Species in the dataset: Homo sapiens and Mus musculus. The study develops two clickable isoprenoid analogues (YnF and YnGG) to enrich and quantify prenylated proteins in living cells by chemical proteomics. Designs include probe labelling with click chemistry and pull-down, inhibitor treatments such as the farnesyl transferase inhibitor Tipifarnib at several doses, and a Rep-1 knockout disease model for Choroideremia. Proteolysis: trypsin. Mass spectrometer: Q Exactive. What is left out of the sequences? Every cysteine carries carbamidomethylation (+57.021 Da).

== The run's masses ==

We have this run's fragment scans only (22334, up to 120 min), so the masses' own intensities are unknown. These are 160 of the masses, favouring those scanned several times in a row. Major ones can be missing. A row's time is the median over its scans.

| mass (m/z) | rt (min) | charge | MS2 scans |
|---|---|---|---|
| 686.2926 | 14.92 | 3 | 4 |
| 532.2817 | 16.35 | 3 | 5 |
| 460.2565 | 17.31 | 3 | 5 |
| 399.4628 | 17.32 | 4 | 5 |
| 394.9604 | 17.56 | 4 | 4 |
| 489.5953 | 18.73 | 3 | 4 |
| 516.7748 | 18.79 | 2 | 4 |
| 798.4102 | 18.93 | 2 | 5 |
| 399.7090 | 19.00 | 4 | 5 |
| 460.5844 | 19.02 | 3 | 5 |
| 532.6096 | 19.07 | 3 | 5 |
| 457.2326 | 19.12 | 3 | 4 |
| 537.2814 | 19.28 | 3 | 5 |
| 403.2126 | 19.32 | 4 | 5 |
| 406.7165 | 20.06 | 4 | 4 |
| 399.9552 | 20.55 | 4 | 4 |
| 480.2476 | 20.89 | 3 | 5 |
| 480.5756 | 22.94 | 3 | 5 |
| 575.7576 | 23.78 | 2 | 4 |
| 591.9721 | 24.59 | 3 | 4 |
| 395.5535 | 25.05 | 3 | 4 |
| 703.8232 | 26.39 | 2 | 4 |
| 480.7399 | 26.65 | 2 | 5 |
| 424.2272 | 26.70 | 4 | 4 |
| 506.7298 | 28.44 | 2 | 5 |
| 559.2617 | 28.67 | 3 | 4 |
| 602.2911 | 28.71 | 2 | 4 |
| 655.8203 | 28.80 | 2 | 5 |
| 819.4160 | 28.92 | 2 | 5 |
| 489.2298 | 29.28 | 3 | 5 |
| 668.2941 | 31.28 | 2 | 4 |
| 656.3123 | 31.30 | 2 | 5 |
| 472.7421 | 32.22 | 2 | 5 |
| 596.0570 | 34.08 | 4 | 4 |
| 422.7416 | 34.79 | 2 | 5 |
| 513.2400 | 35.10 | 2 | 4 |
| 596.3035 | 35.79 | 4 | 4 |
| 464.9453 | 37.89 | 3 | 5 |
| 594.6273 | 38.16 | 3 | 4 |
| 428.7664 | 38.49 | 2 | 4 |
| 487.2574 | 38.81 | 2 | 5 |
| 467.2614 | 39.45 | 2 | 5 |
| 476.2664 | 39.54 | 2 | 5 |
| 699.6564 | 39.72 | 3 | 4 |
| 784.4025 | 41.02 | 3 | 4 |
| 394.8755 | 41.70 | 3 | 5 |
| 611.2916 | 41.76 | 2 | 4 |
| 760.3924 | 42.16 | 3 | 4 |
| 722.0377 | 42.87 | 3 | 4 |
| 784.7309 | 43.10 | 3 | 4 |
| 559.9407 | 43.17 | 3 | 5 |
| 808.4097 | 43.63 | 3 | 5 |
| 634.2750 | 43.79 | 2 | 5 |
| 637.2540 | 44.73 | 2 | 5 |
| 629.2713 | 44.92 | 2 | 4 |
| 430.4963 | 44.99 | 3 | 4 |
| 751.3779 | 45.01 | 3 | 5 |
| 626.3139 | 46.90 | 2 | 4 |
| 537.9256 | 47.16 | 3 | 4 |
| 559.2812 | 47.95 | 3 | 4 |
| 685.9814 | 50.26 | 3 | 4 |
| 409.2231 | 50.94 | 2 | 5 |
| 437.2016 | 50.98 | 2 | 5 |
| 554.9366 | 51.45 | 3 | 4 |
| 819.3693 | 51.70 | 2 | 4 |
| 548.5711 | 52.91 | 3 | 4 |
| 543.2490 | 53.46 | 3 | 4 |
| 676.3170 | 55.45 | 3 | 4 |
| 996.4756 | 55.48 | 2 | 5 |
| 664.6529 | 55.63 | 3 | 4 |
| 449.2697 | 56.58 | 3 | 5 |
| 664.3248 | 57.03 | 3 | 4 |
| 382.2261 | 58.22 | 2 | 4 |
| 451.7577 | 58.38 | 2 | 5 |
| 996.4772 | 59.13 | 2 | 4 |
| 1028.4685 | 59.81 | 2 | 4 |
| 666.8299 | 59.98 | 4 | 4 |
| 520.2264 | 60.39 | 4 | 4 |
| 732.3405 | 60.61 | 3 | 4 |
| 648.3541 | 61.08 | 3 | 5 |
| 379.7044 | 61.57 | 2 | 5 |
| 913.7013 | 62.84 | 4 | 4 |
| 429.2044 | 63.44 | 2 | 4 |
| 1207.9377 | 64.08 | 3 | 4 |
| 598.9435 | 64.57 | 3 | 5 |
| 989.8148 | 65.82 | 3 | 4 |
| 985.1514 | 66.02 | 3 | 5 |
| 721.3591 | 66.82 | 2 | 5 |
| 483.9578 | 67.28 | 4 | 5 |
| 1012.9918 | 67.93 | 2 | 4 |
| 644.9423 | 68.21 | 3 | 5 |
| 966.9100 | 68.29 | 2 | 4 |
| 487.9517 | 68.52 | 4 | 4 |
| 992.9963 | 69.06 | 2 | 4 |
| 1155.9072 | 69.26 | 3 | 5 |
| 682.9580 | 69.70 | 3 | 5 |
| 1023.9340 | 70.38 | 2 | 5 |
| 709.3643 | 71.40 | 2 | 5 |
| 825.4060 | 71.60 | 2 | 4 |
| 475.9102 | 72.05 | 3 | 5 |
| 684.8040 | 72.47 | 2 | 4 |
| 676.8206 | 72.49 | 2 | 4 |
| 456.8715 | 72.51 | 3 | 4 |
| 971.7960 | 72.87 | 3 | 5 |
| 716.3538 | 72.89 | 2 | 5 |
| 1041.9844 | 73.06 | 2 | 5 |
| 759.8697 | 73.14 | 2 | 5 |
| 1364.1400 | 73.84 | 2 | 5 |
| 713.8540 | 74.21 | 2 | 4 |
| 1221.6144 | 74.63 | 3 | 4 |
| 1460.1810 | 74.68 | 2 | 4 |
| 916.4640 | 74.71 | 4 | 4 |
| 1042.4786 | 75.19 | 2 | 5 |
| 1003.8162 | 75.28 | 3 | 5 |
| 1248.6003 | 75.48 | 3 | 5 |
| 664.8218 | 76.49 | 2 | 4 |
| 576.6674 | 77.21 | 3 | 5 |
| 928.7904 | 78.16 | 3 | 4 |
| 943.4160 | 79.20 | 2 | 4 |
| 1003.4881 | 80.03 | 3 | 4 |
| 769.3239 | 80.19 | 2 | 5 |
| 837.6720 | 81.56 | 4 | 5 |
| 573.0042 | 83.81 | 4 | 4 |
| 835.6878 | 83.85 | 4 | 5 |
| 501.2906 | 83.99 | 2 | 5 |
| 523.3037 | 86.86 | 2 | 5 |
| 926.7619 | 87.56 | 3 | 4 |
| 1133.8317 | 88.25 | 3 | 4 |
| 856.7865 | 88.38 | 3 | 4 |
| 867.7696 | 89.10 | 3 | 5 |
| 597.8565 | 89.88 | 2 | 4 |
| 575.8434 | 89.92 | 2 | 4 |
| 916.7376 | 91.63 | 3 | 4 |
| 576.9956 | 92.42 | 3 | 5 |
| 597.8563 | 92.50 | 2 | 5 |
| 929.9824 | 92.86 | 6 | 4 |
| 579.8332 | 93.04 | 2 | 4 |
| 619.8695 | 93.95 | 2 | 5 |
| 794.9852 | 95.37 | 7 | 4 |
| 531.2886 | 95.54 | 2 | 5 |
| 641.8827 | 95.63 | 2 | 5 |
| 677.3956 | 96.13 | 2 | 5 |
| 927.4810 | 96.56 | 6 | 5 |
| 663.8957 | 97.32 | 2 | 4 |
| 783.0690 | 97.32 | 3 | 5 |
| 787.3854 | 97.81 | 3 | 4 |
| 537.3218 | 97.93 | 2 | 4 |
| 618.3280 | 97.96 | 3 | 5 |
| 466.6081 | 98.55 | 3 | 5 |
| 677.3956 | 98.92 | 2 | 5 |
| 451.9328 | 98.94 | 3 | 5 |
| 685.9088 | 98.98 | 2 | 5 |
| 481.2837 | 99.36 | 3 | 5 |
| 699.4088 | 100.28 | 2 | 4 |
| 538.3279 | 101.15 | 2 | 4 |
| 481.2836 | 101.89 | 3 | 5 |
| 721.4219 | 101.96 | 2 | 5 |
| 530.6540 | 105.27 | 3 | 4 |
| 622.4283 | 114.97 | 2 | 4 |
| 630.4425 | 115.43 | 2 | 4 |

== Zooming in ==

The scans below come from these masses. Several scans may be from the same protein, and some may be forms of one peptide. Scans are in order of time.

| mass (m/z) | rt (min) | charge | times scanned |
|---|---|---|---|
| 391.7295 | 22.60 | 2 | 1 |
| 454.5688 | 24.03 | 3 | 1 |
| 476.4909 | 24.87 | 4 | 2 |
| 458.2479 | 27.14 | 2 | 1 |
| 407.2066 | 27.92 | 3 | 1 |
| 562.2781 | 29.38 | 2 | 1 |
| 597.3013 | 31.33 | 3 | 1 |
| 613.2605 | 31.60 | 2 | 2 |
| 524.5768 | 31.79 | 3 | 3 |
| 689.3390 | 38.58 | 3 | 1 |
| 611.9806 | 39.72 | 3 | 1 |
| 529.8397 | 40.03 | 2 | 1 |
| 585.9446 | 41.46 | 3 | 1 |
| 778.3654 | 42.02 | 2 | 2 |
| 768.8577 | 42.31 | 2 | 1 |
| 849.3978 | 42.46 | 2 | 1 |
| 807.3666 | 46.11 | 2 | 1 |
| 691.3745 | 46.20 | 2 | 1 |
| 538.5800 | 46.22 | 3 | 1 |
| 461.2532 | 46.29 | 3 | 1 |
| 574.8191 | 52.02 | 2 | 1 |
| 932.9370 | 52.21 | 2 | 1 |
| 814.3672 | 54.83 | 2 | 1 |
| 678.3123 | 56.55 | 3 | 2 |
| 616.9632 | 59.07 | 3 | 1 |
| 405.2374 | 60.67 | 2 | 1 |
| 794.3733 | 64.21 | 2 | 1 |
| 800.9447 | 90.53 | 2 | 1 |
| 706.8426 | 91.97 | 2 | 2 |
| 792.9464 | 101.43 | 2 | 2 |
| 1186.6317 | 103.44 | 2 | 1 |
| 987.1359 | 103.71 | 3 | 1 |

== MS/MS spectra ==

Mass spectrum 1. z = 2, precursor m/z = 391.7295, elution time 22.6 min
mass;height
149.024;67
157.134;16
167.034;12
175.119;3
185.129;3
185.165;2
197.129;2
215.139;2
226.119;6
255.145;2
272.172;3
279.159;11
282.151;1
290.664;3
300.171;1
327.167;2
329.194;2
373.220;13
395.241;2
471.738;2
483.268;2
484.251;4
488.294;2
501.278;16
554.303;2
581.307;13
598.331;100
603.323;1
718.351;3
Hits:
  ALPQTPR	99%
Peaks accounted for:
a2 157.134
y1 175.119
b2 185.129
internal-PQ 226.119
y2-17 255.145
y2 272.172
y5-18^2 290.664
internal-PQT 327.167
y3 373.220
y4-18 483.268
y4-17 484.251
y4 501.278
y5-17 581.307
y5 598.331

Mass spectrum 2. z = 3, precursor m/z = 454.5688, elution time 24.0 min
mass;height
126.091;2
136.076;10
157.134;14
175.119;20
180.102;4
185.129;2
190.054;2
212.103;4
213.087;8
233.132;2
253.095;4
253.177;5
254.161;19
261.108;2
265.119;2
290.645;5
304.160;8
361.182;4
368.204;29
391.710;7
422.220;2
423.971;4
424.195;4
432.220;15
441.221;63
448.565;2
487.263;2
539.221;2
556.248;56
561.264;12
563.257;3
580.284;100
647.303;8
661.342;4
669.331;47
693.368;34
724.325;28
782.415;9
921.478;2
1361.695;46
Hits:
  RPNPDILDHER	99%
Peaks accounted for:
y1 175.119
internal-PN 212.103
internal-PD 213.087
b4^2 233.132
internal-DH 253.095
b2 254.161
b5^2 290.645
y2 304.160
b3 368.204
y6^2 391.710
y3-17 424.195
y3 441.221
precursor-18^3 448.565
y4-17 539.221
y4 556.248
b5-17 563.257
b5 580.284
y5 669.331
b6 693.368
y6 782.415
b8 921.478
precursor 1361.695

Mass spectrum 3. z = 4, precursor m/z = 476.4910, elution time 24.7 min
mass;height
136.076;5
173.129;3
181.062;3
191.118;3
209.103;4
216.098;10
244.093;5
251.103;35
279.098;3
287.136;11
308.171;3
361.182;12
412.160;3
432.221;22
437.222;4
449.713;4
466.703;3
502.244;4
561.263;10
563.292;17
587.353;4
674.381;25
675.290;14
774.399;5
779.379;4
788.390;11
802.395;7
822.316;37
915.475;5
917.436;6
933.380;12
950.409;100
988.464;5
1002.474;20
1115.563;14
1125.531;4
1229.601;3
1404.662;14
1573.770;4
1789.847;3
Hits:
  ISQAVHAAHAEINEAGRE	99%
Peaks accounted for:
a2 173.129
y2-17 287.136
internal-AVH 308.171
y3 361.182
y4 432.221
y5 561.263
y15-17^2 779.379
y7 788.390
b9 915.475
y8 917.436
y9 988.464
b11 1115.563
y10 1125.531
y13 1404.662
y17 1789.847

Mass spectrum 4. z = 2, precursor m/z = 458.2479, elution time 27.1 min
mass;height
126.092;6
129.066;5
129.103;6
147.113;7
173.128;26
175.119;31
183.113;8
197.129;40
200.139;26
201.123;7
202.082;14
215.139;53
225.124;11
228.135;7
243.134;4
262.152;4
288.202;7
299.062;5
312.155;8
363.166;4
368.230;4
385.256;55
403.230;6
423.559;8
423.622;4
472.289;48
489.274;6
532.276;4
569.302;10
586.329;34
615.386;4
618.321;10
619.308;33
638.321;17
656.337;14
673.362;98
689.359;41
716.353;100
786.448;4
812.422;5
Hits:
  ELSNSPLR	99%
Peaks accounted for:
internal-LS-28 173.128
y1 175.119
internal-LS-18 183.113
internal-LS 201.123
internal-SN 202.082
a2 215.139
b2-18 225.124
y4-17^2 228.135
b2 243.134
y2 288.202
b3-18 312.155
y3-17 368.230
y3 385.256
y4 472.289
y5-17 569.302
y5 586.329
y6-17 656.337
y6 673.362
y7 786.448

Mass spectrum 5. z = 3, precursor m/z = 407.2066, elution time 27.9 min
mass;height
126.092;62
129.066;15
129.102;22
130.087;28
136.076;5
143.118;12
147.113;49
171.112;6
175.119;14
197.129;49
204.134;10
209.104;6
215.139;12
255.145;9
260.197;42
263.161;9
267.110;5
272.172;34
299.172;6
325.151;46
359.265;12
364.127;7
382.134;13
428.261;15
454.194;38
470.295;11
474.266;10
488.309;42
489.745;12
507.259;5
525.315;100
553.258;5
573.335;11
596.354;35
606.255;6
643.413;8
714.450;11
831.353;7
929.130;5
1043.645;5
Hits:
  EIDEHAPGVPR	99%
Peaks accounted for:
y1 175.119
a2 215.139
y2-17 255.145
y5^2 263.161
y2 272.172
internal-DEH-18 364.127
internal-DEH 382.134
y4 428.261
y5 525.315
y6 596.354
b5-18 606.255

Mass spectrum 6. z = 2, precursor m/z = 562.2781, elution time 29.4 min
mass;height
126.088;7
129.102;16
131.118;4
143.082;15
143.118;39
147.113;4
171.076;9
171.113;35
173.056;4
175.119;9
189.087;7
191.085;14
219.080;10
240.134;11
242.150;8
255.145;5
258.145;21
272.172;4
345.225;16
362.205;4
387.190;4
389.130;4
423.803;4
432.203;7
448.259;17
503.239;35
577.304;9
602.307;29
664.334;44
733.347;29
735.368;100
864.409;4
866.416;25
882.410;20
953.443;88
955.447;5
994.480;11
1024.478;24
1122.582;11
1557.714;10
Hits:
  VASMASEK[+42.0106]MK	90%
Peaks accounted for:
y1-18 129.102
a2 143.118
y1 147.113
b2 171.113
internal-SM-28 191.085
internal-SM 219.080
b3-18 240.134
b3 258.145
internal-SEK[+42.0106] 387.190
y3 448.259
y4 577.304
y5 664.334
y6 735.368
y7 866.416
y8 953.443
y9 1024.478

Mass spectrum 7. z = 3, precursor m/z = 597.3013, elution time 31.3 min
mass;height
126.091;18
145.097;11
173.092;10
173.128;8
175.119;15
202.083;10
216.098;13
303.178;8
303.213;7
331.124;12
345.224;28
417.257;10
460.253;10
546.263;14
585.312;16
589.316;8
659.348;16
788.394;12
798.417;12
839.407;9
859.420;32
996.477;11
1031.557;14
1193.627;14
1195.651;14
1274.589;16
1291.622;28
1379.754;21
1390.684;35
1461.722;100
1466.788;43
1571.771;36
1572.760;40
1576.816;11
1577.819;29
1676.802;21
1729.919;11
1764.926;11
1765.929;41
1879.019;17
Hits:
  ISQAVH[+15.9949]AAHAEINEAGR	60%
  ISQAVHAAH[+15.9949]AEINEAGR	10%
  something else	30%
Fragments explained for the leading candidate:
a2 173.128
y1 175.119
internal-SQ 216.098
y3 303.178
y5 546.263
y6 659.348
y7 788.394
y8 859.420
y9 996.477
y12-17 1274.589
y12 1291.622
y13 1390.684
y14 1461.722
y15-18 1571.771
y15-17 1572.760
y16 1676.802

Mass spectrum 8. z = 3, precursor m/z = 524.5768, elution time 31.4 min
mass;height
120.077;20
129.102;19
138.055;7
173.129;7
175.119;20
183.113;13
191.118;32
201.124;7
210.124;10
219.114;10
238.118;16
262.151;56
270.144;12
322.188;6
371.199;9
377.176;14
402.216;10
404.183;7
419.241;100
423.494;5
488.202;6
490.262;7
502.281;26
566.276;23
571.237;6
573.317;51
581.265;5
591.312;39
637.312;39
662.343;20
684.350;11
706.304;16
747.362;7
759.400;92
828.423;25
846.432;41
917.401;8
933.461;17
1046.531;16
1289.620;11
Hits:
  AFKDEDTQAM[+15.9949]PFR	99%
Peaks accounted for:
y1 175.119
a2 191.118
y3^2 210.124
b2 219.114
y2 322.188
y3-17 402.216
b7^2 404.183
y3 419.241
internal-KDED 488.202
y4-64 502.281
y4 566.276
y5-64 573.317
y5 637.312
b6 706.304
b8-18 917.401
y11-64 1289.620

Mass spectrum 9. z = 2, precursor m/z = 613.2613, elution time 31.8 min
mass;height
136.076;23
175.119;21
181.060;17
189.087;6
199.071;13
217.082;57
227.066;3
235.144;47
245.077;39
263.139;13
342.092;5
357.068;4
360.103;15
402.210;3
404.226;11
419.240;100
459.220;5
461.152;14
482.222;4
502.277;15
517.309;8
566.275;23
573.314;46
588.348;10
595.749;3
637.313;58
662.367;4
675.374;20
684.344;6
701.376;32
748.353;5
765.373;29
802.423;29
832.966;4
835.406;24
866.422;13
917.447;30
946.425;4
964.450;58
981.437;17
Compared with scan 8, this peptide measures about 346.20 Da lighter. The peaks in common include scan 8's y1, y3, y4 and y5. Shifted by that mass: scan 8's b6 to 360.103 (b3 here).
Hits:
  DEDTQAM[+15.9949]PFR	99%
Peaks accounted for:
y1 175.119
a2 217.082
b2-18 227.066
b2 245.077
b3-18 342.092
b3 360.103
y3-17 402.210
y3 419.240
b4 461.152
y8-18^2 482.222
y4-64 502.277
y4 566.275
y5-64 573.314
y5 637.313
y6-64 701.376
y6 765.373
y7-64 802.423
y7 866.422
y8-64 917.447
y8 981.437

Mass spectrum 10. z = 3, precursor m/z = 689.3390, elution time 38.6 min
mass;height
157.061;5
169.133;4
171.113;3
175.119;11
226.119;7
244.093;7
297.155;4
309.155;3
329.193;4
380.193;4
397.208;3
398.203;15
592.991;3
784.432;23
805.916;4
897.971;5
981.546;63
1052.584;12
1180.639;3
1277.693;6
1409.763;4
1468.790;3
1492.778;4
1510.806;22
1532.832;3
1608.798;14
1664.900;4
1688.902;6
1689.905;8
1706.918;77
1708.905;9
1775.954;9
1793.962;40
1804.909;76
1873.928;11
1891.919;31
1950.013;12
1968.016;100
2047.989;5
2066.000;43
Hits:
  SSSPVTELASRS[+79.9663]PIRQDR	35%
  something else	65%
Peaks accounted for:
b2-18 157.061
y1 175.119
b3-18 244.093
y6 784.432
y12-98 1409.763
y13-98 1510.806
y13 1608.798
y15-98 1706.918
y16-98 1793.962
y15 1804.909
y16-18 1873.928
b17 1891.919
precursor 2066.000

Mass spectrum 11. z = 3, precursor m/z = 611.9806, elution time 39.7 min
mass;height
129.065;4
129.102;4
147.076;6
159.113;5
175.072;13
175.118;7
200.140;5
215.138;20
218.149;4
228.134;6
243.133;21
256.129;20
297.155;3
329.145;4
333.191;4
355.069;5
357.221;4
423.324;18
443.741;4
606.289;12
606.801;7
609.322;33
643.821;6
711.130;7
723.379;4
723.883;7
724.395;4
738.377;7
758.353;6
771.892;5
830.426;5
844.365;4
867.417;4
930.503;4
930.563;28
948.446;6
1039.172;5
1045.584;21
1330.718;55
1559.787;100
Hits: not identified

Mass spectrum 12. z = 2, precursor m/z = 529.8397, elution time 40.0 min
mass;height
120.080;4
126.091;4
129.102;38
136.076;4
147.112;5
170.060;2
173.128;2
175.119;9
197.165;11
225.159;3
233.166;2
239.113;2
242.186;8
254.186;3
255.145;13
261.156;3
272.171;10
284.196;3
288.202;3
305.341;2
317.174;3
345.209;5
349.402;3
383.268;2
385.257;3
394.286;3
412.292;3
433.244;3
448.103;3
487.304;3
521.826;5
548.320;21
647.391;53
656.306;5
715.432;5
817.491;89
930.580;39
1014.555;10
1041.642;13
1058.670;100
Hits:
  KIK[+42.0106]VYLPR	90%
Peaks accounted for:
imm. K(ac)-17 126.091
imm. Y 136.076
y1 175.119
b2-17 225.159
b2 242.186
y2-17 255.145
y2 272.171
internal-IK[+42.0106] 284.196
internal-IK[+42.0106]V 383.268
y3 385.257
b3-18 394.286
b3 412.292
internal-K[+42.0106]VY 433.244
y4 548.320
y5 647.391
y6 817.491
y7 930.580
precursor 1058.670

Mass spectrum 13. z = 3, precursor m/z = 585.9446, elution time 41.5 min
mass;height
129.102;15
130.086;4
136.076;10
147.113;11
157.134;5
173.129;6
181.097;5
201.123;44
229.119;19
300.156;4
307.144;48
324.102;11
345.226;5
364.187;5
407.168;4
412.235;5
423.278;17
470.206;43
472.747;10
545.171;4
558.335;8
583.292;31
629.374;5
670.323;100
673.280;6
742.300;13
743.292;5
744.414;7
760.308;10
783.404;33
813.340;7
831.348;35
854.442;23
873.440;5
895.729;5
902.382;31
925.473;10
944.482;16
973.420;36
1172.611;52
Hits:
  KDQEGDSAAALSLYCK	99%
Peaks accounted for:
y1-18 129.102
y1-17 130.086
imm. Y 136.076
y1 147.113
internal-LS-28 173.129
internal-LS 201.123
y2 307.144
internal-YC 324.102
internal-SLY 364.187
b8-18^2 407.168
y3 470.206
y4 583.292
y5 670.323
b6 673.280
b7-18 742.300
b7-17 743.292
b7 760.308
y6 783.404
b8-18 813.340
b8 831.348
y7 854.442
b9 902.382
y8 925.473
b10 973.420

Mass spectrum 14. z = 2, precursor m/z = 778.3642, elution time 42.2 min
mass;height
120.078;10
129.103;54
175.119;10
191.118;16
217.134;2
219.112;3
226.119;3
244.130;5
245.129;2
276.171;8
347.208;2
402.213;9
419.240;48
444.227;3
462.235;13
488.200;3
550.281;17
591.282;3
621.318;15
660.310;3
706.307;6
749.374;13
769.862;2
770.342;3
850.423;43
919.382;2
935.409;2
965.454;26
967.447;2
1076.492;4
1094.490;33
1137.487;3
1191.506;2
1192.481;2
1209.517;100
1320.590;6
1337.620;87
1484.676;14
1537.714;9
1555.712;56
Against scan 8, the neutral mass is about 15.99 Da lighter. The peaks in common include that scan's b2, b6, y1 and y3. Shifted by that mass: that scan's y4 to 550.281, y5 to 621.318.
Hits:
  AFKDEDTQAMPFR	99%
Peaks accounted for:
y1 175.119
a2 191.118
internal-PF-28 217.134
b2 219.112
internal-KD 244.130
internal-PF 245.129
internal-FK 276.171
b3 347.208
y3-17 402.213
y3 419.240
b4-18 444.227
b4 462.235
internal-KDED 488.200
y4 550.281
b5 591.282
y5 621.318
y11-18^2 660.310
b6 706.307
y6 749.374
y7 850.423
b8 935.409
y8 965.454
y9-18 1076.492
y9 1094.490
b10 1137.487
y10-18 1191.506
y10 1209.517
y11-17 1320.590
y11 1337.620
y12 1484.676
precursor 1555.712

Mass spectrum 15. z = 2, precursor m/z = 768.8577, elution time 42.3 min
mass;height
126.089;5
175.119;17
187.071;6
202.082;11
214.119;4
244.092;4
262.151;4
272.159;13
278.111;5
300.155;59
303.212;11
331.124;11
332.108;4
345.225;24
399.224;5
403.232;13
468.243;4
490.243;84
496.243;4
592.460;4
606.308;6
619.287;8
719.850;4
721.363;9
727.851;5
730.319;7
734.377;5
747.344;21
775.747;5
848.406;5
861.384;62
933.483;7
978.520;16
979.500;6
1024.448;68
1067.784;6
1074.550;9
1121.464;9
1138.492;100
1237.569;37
Hits:
  ADIVNYNQEPMSR	99%
Peaks accounted for:
y1 175.119
b2 187.071
internal-VN 214.119
y2 262.151
a3 272.159
internal-NY 278.111
b3 300.155
b4 399.224
y4 490.243
b5-17 496.243
y5 619.287
y6-17 730.319
y6 747.344
y7 861.384
y8 1024.448
y9-17 1121.464
y9 1138.492
y10 1237.569

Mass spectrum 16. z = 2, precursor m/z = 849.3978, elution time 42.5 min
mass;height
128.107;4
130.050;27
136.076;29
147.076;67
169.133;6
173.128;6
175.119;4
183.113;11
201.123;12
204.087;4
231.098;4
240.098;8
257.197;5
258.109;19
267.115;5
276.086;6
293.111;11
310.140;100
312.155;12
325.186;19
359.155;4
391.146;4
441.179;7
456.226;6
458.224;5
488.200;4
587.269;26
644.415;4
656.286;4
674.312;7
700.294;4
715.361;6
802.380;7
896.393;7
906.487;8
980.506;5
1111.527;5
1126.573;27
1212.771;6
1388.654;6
Hits:
  VTEQESKPVQMMYQ	99%
Peaks accounted for:
y1-17 130.050
imm. Y 136.076
y1 147.076
a2 173.128
b2-18 183.113
b2 201.123
internal-TE 231.098
internal-EQ-18 240.098
internal-EQ 258.109
y2-17 293.111
y2 310.140
b3-18 312.155
internal-PVQ 325.186
internal-TEQ 359.155
internal-QMM 391.146
y3 441.179
internal-PVQM 456.226
b4 458.224
internal-TEQE 488.200
b5 587.269
b6-18 656.286
y7 896.393
b9-18 980.506
y9 1111.527
b10 1126.573
b12 1388.654

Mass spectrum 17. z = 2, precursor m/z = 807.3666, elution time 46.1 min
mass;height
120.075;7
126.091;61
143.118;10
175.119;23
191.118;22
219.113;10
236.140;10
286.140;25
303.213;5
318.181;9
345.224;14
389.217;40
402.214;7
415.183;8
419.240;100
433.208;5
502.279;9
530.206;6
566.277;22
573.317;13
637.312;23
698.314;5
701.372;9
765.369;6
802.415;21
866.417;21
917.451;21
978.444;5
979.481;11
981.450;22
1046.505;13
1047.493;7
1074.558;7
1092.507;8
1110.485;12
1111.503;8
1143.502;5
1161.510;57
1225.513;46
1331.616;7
Against scan 8, this peptide measures about 42.01 Da heavier. Recurring here: scan 8's b2, y1, y3, y4 and y5.
Hits:
  AFK[+42.0106]DEDTQAM[+15.9949]PFR	90%
Peaks accounted for:
imm. K(ac)-17 126.091
imm. K(ac) 143.118
y1 175.119
a2 191.118
b2 219.113
internal-K[+42.0106]D 286.140
internal-FK[+42.0106] 318.181
b3 389.217
y3-17 402.214
internal-K[+42.0106]DE 415.183
y3 419.240
internal-FK[+42.0106]D 433.208
y4-64 502.279
internal-K[+42.0106]DED 530.206
y4 566.277
y5-64 573.317
y5 637.312
y11^2 698.314
y6-64 701.372
y6 765.369
y7-64 802.415
y7 866.417
y8-64 917.451
y8 981.450
y9 1110.485
y10-64 1161.510
y10 1225.513
y11-64 1331.616

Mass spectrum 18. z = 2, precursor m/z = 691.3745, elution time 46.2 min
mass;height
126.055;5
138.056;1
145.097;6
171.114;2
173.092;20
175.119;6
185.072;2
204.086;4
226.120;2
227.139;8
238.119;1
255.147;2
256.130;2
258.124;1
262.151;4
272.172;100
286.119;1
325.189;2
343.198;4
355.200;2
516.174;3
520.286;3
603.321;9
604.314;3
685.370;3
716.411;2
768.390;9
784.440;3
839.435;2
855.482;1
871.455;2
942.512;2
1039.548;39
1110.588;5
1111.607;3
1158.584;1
Hits:
  TAVAPSAVNLADPR	99%
Peaks accounted for:
a2 145.097
internal-AV 171.114
b2 173.092
y1 175.119
internal-APS-18 238.119
y2-17 255.147
internal-APS 256.130
y2 272.172
b4-18 325.189
b4 343.198
internal-VAPS 355.200
y10^2 520.286
y6 685.370
y7 784.440
y8 855.482
y9 942.512
y10 1039.548
b12 1110.588

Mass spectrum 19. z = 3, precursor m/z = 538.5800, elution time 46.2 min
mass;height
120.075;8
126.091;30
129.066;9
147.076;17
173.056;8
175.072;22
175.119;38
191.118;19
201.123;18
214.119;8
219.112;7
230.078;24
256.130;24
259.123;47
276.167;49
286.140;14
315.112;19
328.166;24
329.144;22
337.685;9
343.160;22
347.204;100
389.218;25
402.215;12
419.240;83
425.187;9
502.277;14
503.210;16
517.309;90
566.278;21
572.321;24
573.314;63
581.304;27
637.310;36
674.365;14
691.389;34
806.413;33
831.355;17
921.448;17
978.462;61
Same neutral mass as scan 17, in a different charge state and at about the same time. Shared peaks include scan 17's b2, b3, y1, y3, y4 and y5.
Hits:
  AFK[+42.0106]DEDTQAM[+15.9949]PFR	90%
Peaks accounted for:
imm. K(ac)-17 126.091
y1 175.119
a2 191.118
b2 219.112
b3 389.218
y3-17 402.215
y3 419.240
b7^2 425.187
y4-64 502.277
y4 566.278
y5-64 573.314
y5 637.310
b7-18 831.355

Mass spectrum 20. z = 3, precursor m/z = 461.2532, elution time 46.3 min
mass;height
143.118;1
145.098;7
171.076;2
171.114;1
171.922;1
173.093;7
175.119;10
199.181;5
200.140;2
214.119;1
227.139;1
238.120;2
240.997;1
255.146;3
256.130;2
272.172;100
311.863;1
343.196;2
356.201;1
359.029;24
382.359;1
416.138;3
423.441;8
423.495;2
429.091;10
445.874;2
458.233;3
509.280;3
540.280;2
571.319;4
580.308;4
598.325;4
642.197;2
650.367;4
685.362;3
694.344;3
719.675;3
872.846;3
Same neutral mass as scan 18, in a different charge state and at about the same time. The peaks in common include that scan's b2, b4, y1, y2 and y6.
Hits:
  TAVAPSAVNLADPR	99%
Peaks accounted for:
internal-AV-28 143.118
a2 145.098
internal-AV 171.114
b2 173.093
y1 175.119
internal-VN 214.119
internal-APS-18 238.120
y2-17 255.146
internal-APS 256.130
y2 272.172
b4 343.196
y4 458.233
b6-18 509.280
y5 571.319
b7-18 580.308
b7 598.325
y6 685.362

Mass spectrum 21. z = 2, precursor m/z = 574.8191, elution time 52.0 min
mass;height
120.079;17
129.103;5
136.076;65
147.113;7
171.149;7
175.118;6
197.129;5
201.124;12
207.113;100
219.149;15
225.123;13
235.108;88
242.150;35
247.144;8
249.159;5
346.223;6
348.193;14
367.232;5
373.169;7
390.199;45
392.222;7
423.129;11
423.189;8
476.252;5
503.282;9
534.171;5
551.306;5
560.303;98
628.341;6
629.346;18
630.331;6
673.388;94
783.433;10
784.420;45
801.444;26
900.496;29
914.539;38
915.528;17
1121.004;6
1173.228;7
Hits:
  AYLQLGINEK	99%
Peaks accounted for:
y1-18 129.103
imm. Y 136.076
y1 147.113
a2 207.113
b2 235.108
internal-LQ 242.150
b3 348.193
y3-17 373.169
y3 390.199
y7-18^2 392.222
b4 476.252
y4 503.282
y5 560.303
b6-18 628.341
y6 673.388
y7-18 783.433
y7-17 784.420
y7 801.444
y8 914.539

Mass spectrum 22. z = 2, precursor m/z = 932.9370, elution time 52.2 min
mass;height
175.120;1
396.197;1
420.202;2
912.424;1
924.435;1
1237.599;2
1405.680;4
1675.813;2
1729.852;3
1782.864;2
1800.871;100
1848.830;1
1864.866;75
Hits:
  [+42.0106]-M[+15.9949]NRPAPVEISYENMR	90%
Peaks accounted for:
y1 175.120
b3-64 396.197
y3 420.202
y7 912.424
precursor-17^2 924.435
y10 1237.599
y12 1405.680
y14 1675.813
precursor 1864.866

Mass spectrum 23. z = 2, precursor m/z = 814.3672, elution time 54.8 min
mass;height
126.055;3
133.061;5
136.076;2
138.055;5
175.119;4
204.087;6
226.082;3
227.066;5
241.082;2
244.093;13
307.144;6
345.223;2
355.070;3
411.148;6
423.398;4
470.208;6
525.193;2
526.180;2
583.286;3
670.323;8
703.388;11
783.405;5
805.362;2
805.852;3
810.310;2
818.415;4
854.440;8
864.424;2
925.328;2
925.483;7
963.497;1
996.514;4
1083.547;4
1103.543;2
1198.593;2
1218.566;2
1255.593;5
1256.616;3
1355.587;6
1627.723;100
Against scan 13, this peptide measures about 128.09 Da lighter. Shared peaks include scan 13's y2, y3, y4, y5, y6, y7 and y8.
Hits:
  DQEGDSAAALSLYCK	99%
Peaks accounted for:
imm. Y 136.076
b2-18 226.082
b2-17 227.066
b2 244.093
y2 307.144
y3 470.208
y4 583.286
y5 670.323
y6 783.405
precursor-18^2 805.362
precursor-17^2 805.852
y7 854.440
y8 925.483
y9 996.514
y10 1083.547
y11 1198.593
y12 1255.593
precursor 1627.723

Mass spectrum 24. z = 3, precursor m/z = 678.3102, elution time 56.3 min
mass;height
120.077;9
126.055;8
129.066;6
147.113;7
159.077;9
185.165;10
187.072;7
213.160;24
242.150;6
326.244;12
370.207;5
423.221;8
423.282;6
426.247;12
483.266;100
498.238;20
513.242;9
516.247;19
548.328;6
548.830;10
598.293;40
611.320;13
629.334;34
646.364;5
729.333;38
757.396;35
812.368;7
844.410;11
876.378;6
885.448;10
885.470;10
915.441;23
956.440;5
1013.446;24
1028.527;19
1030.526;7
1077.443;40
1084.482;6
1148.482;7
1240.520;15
Hits:
  TPMSVLQQAGGSM[+15.9949]MDGPGPR	98%
Peaks accounted for:
internal-AG 129.066
internal-VL-28 185.165
internal-VL 213.160
internal-LQ 242.150
internal-LQQ 370.207
y4 426.247
y5 483.266
b5-18 498.238
b5 516.247
y6 598.293
b6-18 611.320
b6 629.334
y7 729.333
b7 757.396
y8-64 812.368
b8 885.448
y11-64 1013.446
y11 1077.443
y12-64 1084.482
y12 1148.482

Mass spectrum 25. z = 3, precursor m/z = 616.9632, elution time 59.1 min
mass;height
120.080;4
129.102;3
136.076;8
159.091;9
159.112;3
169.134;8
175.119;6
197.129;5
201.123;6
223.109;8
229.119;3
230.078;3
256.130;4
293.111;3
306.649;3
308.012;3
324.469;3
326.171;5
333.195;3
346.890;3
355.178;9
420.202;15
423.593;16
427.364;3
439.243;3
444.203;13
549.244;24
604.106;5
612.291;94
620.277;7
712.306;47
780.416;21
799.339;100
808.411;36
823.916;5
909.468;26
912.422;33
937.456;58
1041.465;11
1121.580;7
Relative to scan 22, this peptide measures about 15.99 Da lighter. The peaks in common include that scan's y1, y3 and y7.
Hits:
  [+42.0106]-MNRPAPVEISYENMR	99%
Peaks accounted for:
imm. Y 136.076
internal-PV-28 169.134
y1 175.119
internal-PV 197.129
internal-IS 201.123
internal-VE 229.119
internal-YE 293.111
b5^2 306.649
internal-PVE 326.171
b6^2 355.178
y3 420.202
internal-NRPA 439.243
b3 444.203
y4 549.244
b5 612.291
y5 712.306
a7 780.416
y6 799.339
b7 808.411
y7 912.422
b8 937.456
y8 1041.465

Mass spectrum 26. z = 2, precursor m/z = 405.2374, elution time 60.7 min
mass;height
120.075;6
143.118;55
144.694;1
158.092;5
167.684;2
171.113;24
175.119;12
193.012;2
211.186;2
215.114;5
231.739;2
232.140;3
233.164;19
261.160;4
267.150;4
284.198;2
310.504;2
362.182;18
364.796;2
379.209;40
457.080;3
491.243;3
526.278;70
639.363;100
Hits:
  AVLFFGR	99%
Peaks accounted for:
a2 143.118
y1-17 158.092
b2 171.113
y1 175.119
y2-17 215.114
y2 232.140
internal-LF-28 233.164
internal-LF 261.160
b3 284.198
y3-17 362.182
y3 379.209
y4 526.278
y5 639.363

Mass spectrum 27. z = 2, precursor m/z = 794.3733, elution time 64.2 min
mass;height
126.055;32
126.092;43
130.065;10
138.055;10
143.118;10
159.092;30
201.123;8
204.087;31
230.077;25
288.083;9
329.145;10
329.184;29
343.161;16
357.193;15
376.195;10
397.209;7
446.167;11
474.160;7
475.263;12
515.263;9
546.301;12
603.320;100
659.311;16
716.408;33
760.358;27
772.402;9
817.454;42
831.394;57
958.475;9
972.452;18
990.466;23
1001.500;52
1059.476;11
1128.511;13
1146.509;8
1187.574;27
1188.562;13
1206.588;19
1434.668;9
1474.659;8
Hits: unidentified

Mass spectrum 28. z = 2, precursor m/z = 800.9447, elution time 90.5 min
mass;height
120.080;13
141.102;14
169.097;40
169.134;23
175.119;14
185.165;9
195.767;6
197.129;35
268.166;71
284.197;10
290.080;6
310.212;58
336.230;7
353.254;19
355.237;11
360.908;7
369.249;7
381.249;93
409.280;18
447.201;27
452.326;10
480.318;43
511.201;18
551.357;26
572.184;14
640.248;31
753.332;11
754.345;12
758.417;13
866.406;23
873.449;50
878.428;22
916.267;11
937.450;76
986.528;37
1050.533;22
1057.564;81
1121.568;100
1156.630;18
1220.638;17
Hits:
  APVLVALALIECGM[+15.9949]K	99%
Peaks accounted for:
a2 141.102
b2 169.097
internal-PV-28 169.134
internal-PV 197.129
b3 268.166
internal-LVA 284.197
internal-EC 290.080
internal-PVL 310.212
a4 353.254
internal-VALA 355.237
internal-ALAL 369.249
b4 381.249
internal-PVLV 409.280
y4-64 447.201
a5 452.326
b5 480.318
y4 511.201
b6 551.357
y5 640.248
y6 753.332
y7 866.406
y8-64 873.449
y8 937.450
y9-64 986.528
y9 1050.533
y10 1121.568
y11 1220.638

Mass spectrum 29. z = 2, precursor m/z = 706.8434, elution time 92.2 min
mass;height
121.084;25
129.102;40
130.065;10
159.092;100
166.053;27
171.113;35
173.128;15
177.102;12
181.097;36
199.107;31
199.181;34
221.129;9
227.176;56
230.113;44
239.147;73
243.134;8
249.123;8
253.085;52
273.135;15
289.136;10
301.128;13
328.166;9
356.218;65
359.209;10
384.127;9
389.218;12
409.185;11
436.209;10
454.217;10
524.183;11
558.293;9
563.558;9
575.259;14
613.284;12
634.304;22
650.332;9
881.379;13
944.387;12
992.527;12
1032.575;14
Hits:
  ILELPFASGTMSM[+15.9949]	99%
Peaks accounted for:
y1 166.053
a2 199.181
b2 227.176
y2 253.085
b3 356.218
y3 384.127
y5-18 524.183
y9 944.387

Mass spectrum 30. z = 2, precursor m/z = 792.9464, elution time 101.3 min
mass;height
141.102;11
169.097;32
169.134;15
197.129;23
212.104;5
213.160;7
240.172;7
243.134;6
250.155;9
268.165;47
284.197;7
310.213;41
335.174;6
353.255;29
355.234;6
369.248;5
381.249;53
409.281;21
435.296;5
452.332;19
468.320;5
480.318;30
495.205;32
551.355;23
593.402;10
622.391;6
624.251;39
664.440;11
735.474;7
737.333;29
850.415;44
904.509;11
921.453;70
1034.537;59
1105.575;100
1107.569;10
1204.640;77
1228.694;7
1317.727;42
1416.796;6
Compared with scan 28, the neutral mass is about 16.00 Da lighter. Recurring here: scan 28's b2, b3, b4, b5 and b6. Moved by the same mass: scan 28's y4 to 495.205, y5 to 624.251, y6 to 737.333, y7 to 850.415, y8 to 921.453.
Hits:
  APVLVALALIECGMK	99%
Peaks accounted for:
a2 141.102
b2 169.097
internal-PV-28 169.134
internal-PV 197.129
internal-VL 213.160
a3 240.172
internal-IE 243.134
b3-18 250.155
b3 268.165
internal-LVA 284.197
internal-PVL 310.213
y3 335.174
a4 353.255
internal-VALA 355.234
internal-ALAL 369.248
b4 381.249
internal-PVLV 409.281
b5 480.318
y4 495.205
b6 551.355
internal-PVLVAL 593.402
y5 624.251
b7 664.440
b8 735.474
y6 737.333
y7 850.415
y8 921.453
y9 1034.537
y10 1105.575
y11 1204.640
y12 1317.727
y13 1416.796

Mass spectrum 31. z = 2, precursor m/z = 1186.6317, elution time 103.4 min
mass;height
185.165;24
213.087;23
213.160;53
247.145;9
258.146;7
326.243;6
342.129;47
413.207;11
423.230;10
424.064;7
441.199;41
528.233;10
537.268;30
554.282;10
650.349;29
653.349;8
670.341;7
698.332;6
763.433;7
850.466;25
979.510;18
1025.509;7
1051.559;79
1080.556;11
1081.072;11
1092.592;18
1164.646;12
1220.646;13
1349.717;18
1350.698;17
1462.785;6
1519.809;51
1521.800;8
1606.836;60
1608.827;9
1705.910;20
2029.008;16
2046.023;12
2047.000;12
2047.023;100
Hits:
  VLLPDEVSGLEQLESIINFEK	99%
Peaks accounted for:
a2 185.165
internal-PD 213.087
b2 213.160
y2-18 258.146
b3 326.243
internal-PDE 342.129
y3 423.230
internal-PDEV 441.199
internal-PDEVS 528.233
y4 537.268
y5 650.349
y6 763.433
y7 850.466
y8 979.510
y19^2 1080.556
y9 1092.592
y10 1220.646
y12 1462.785
y13 1519.809
y14 1606.836
y15 1705.910
y18-18 2029.008
y18 2047.023

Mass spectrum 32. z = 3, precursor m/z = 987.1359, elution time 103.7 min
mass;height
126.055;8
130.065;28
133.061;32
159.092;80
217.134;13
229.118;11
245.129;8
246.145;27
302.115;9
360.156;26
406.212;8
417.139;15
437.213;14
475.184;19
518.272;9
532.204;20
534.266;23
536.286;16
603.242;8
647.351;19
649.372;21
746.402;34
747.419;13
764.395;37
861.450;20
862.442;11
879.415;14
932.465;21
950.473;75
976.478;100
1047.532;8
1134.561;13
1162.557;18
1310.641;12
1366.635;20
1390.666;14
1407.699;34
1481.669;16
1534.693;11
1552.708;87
Hits:
  EGIHVLDWPFDDGAPPPNQIVDDWLN	90%
Peaks accounted for:
y1 133.061
imm. W 159.092
internal-PF-28 217.134
y2-17 229.118
internal-PF 245.129
y2 246.145
internal-DW 302.115
internal-PFD 360.156
internal-PPPN 406.212
internal-DDW 417.139
b4 437.213
internal-PFDD 475.184
b5-18 518.272
internal-PFDDG 532.204
internal-PPPNQ 534.266
b5 536.286
internal-PFDDGA 603.242
internal-PPPNQI 647.351
b6 649.372
b7 764.395
b8-18 932.465
b8 950.473
b9 1047.532
y11 1310.641
y12-17 1390.666
y12 1407.699
b13 1481.669
b14-18 1534.693
b14 1552.708

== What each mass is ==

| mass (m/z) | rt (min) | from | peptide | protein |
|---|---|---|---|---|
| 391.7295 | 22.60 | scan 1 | ALPQTPR | SRRM2 |
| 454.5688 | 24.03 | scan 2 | RPNPDILDHER | SRRM2 |
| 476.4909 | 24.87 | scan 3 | ISQAVHAAHAEINEAGRE | SERPINB14 of Gallus gallus, a contaminant |
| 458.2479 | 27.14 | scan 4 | ELSNSPLR | SRRM2 |
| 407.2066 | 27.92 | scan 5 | EIDEHAPGVPR | RAB40C |
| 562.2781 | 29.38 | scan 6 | VASMASEK[+42.0106]MK | SERPINB14 of Gallus gallus, a contaminant |
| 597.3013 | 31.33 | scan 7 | ISQAVH[+15.9949]AAHAEINEAGR (uncertain) | SERPINB14 of Gallus gallus, a contaminant, if the peptide is right |
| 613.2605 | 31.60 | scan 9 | DEDTQAM[+15.9949]PFR | SERPINB14 of Gallus gallus, a contaminant |
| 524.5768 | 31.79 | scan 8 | AFKDEDTQAM[+15.9949]PFR | SERPINB14 of Gallus gallus, a contaminant |
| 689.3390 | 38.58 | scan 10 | SSSPVTELASRS[+79.9663]PIRQDR (only a guess) | SRRM2, if the peptide is right |
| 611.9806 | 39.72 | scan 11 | unlabelled | - |
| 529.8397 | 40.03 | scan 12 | KIK[+42.0106]VYLPR | SERPINB14 of Gallus gallus, a contaminant |
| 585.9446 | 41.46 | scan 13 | KDQEGDSAAALSLYCK | ULK3 |
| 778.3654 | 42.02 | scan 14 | AFKDEDTQAMPFR | SERPINB14 of Gallus gallus, a contaminant |
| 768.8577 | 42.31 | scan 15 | ADIVNYNQEPMSR | RAB28 |
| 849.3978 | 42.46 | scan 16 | VTEQESKPVQMMYQ | SERPINB14 of Gallus gallus, a contaminant |
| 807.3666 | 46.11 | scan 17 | AFK[+42.0106]DEDTQAM[+15.9949]PFR | SERPINB14 of Gallus gallus, a contaminant |
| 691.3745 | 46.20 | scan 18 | TAVAPSAVNLADPR | SRRM2 |
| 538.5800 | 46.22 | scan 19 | AFK[+42.0106]DEDTQAM[+15.9949]PFR | SERPINB14 of Gallus gallus, a contaminant |
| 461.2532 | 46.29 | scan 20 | TAVAPSAVNLADPR | SRRM2 |
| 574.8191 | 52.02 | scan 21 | AYLQLGINEK | PHKB |
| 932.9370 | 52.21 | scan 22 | [+42.0106]-M[+15.9949]NRPAPVEISYENMR | PTP4A2 |
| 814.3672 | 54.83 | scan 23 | DQEGDSAAALSLYCK | ULK3 |
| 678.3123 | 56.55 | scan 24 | TPMSVLQQAGGSM[+15.9949]MDGPGPR | SRRM2 |
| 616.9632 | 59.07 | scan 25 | [+42.0106]-MNRPAPVEISYENMR | PTP4A2 |
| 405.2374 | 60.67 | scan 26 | AVLFFGR | SERPINB14 of Gallus gallus, a contaminant |
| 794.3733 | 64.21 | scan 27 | unlabelled | - |
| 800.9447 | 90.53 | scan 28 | APVLVALALIECGM[+15.9949]K | PTP4A2 |
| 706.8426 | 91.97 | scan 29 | ILELPFASGTMSM[+15.9949] | SERPINB14 of Gallus gallus, a contaminant |
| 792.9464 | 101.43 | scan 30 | APVLVALALIECGMK | PTP4A2 |
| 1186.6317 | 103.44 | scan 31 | VLLPDEVSGLEQLESIINFEK | SERPINB14 of Gallus gallus, a contaminant |
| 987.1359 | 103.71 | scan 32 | EGIHVLDWPFDDGAPPPNQIVDDWLN | PTP4A2 |

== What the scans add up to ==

- Scans 1, 2, 4, 18, 20 and 24: 5 peptides of Serine/arginine repetitive matrix protein 2 (SRRM2, Q9UQ35). These scans cover residues 52-62, 1316-1323, 1488-1494, 2144-2163 and 2275-2288 of its 2752 residues. Scan 10 may belong here too.
- Scans 3, 6, 8, 9, 12, 14, 16, 17, 19, 26, 29 and 31: 9 peptides of Ovalbumin (SERPINB14, P01012, Gallus gallus), a common contaminant. These scans cover residues 188-214, 220-242, 244-264, 278-285, 324-341 and 376-382 of its 386 residues. Scan 7 may belong here too.
- Scans 13 and 23: 2 peptides of Serine/threonine-protein kinase ULK3 (ULK3, Q6PHR2). These scans cover residues 294-309 of its 472 residues.
- Scans 22, 25, 28, 30 and 32: 3 peptides of Protein tyrosine phosphatase type IVA 2 (PTP4A2, Q12974). These scans cover residues 1-15, 58-83 and 108-122 of its 167 residues.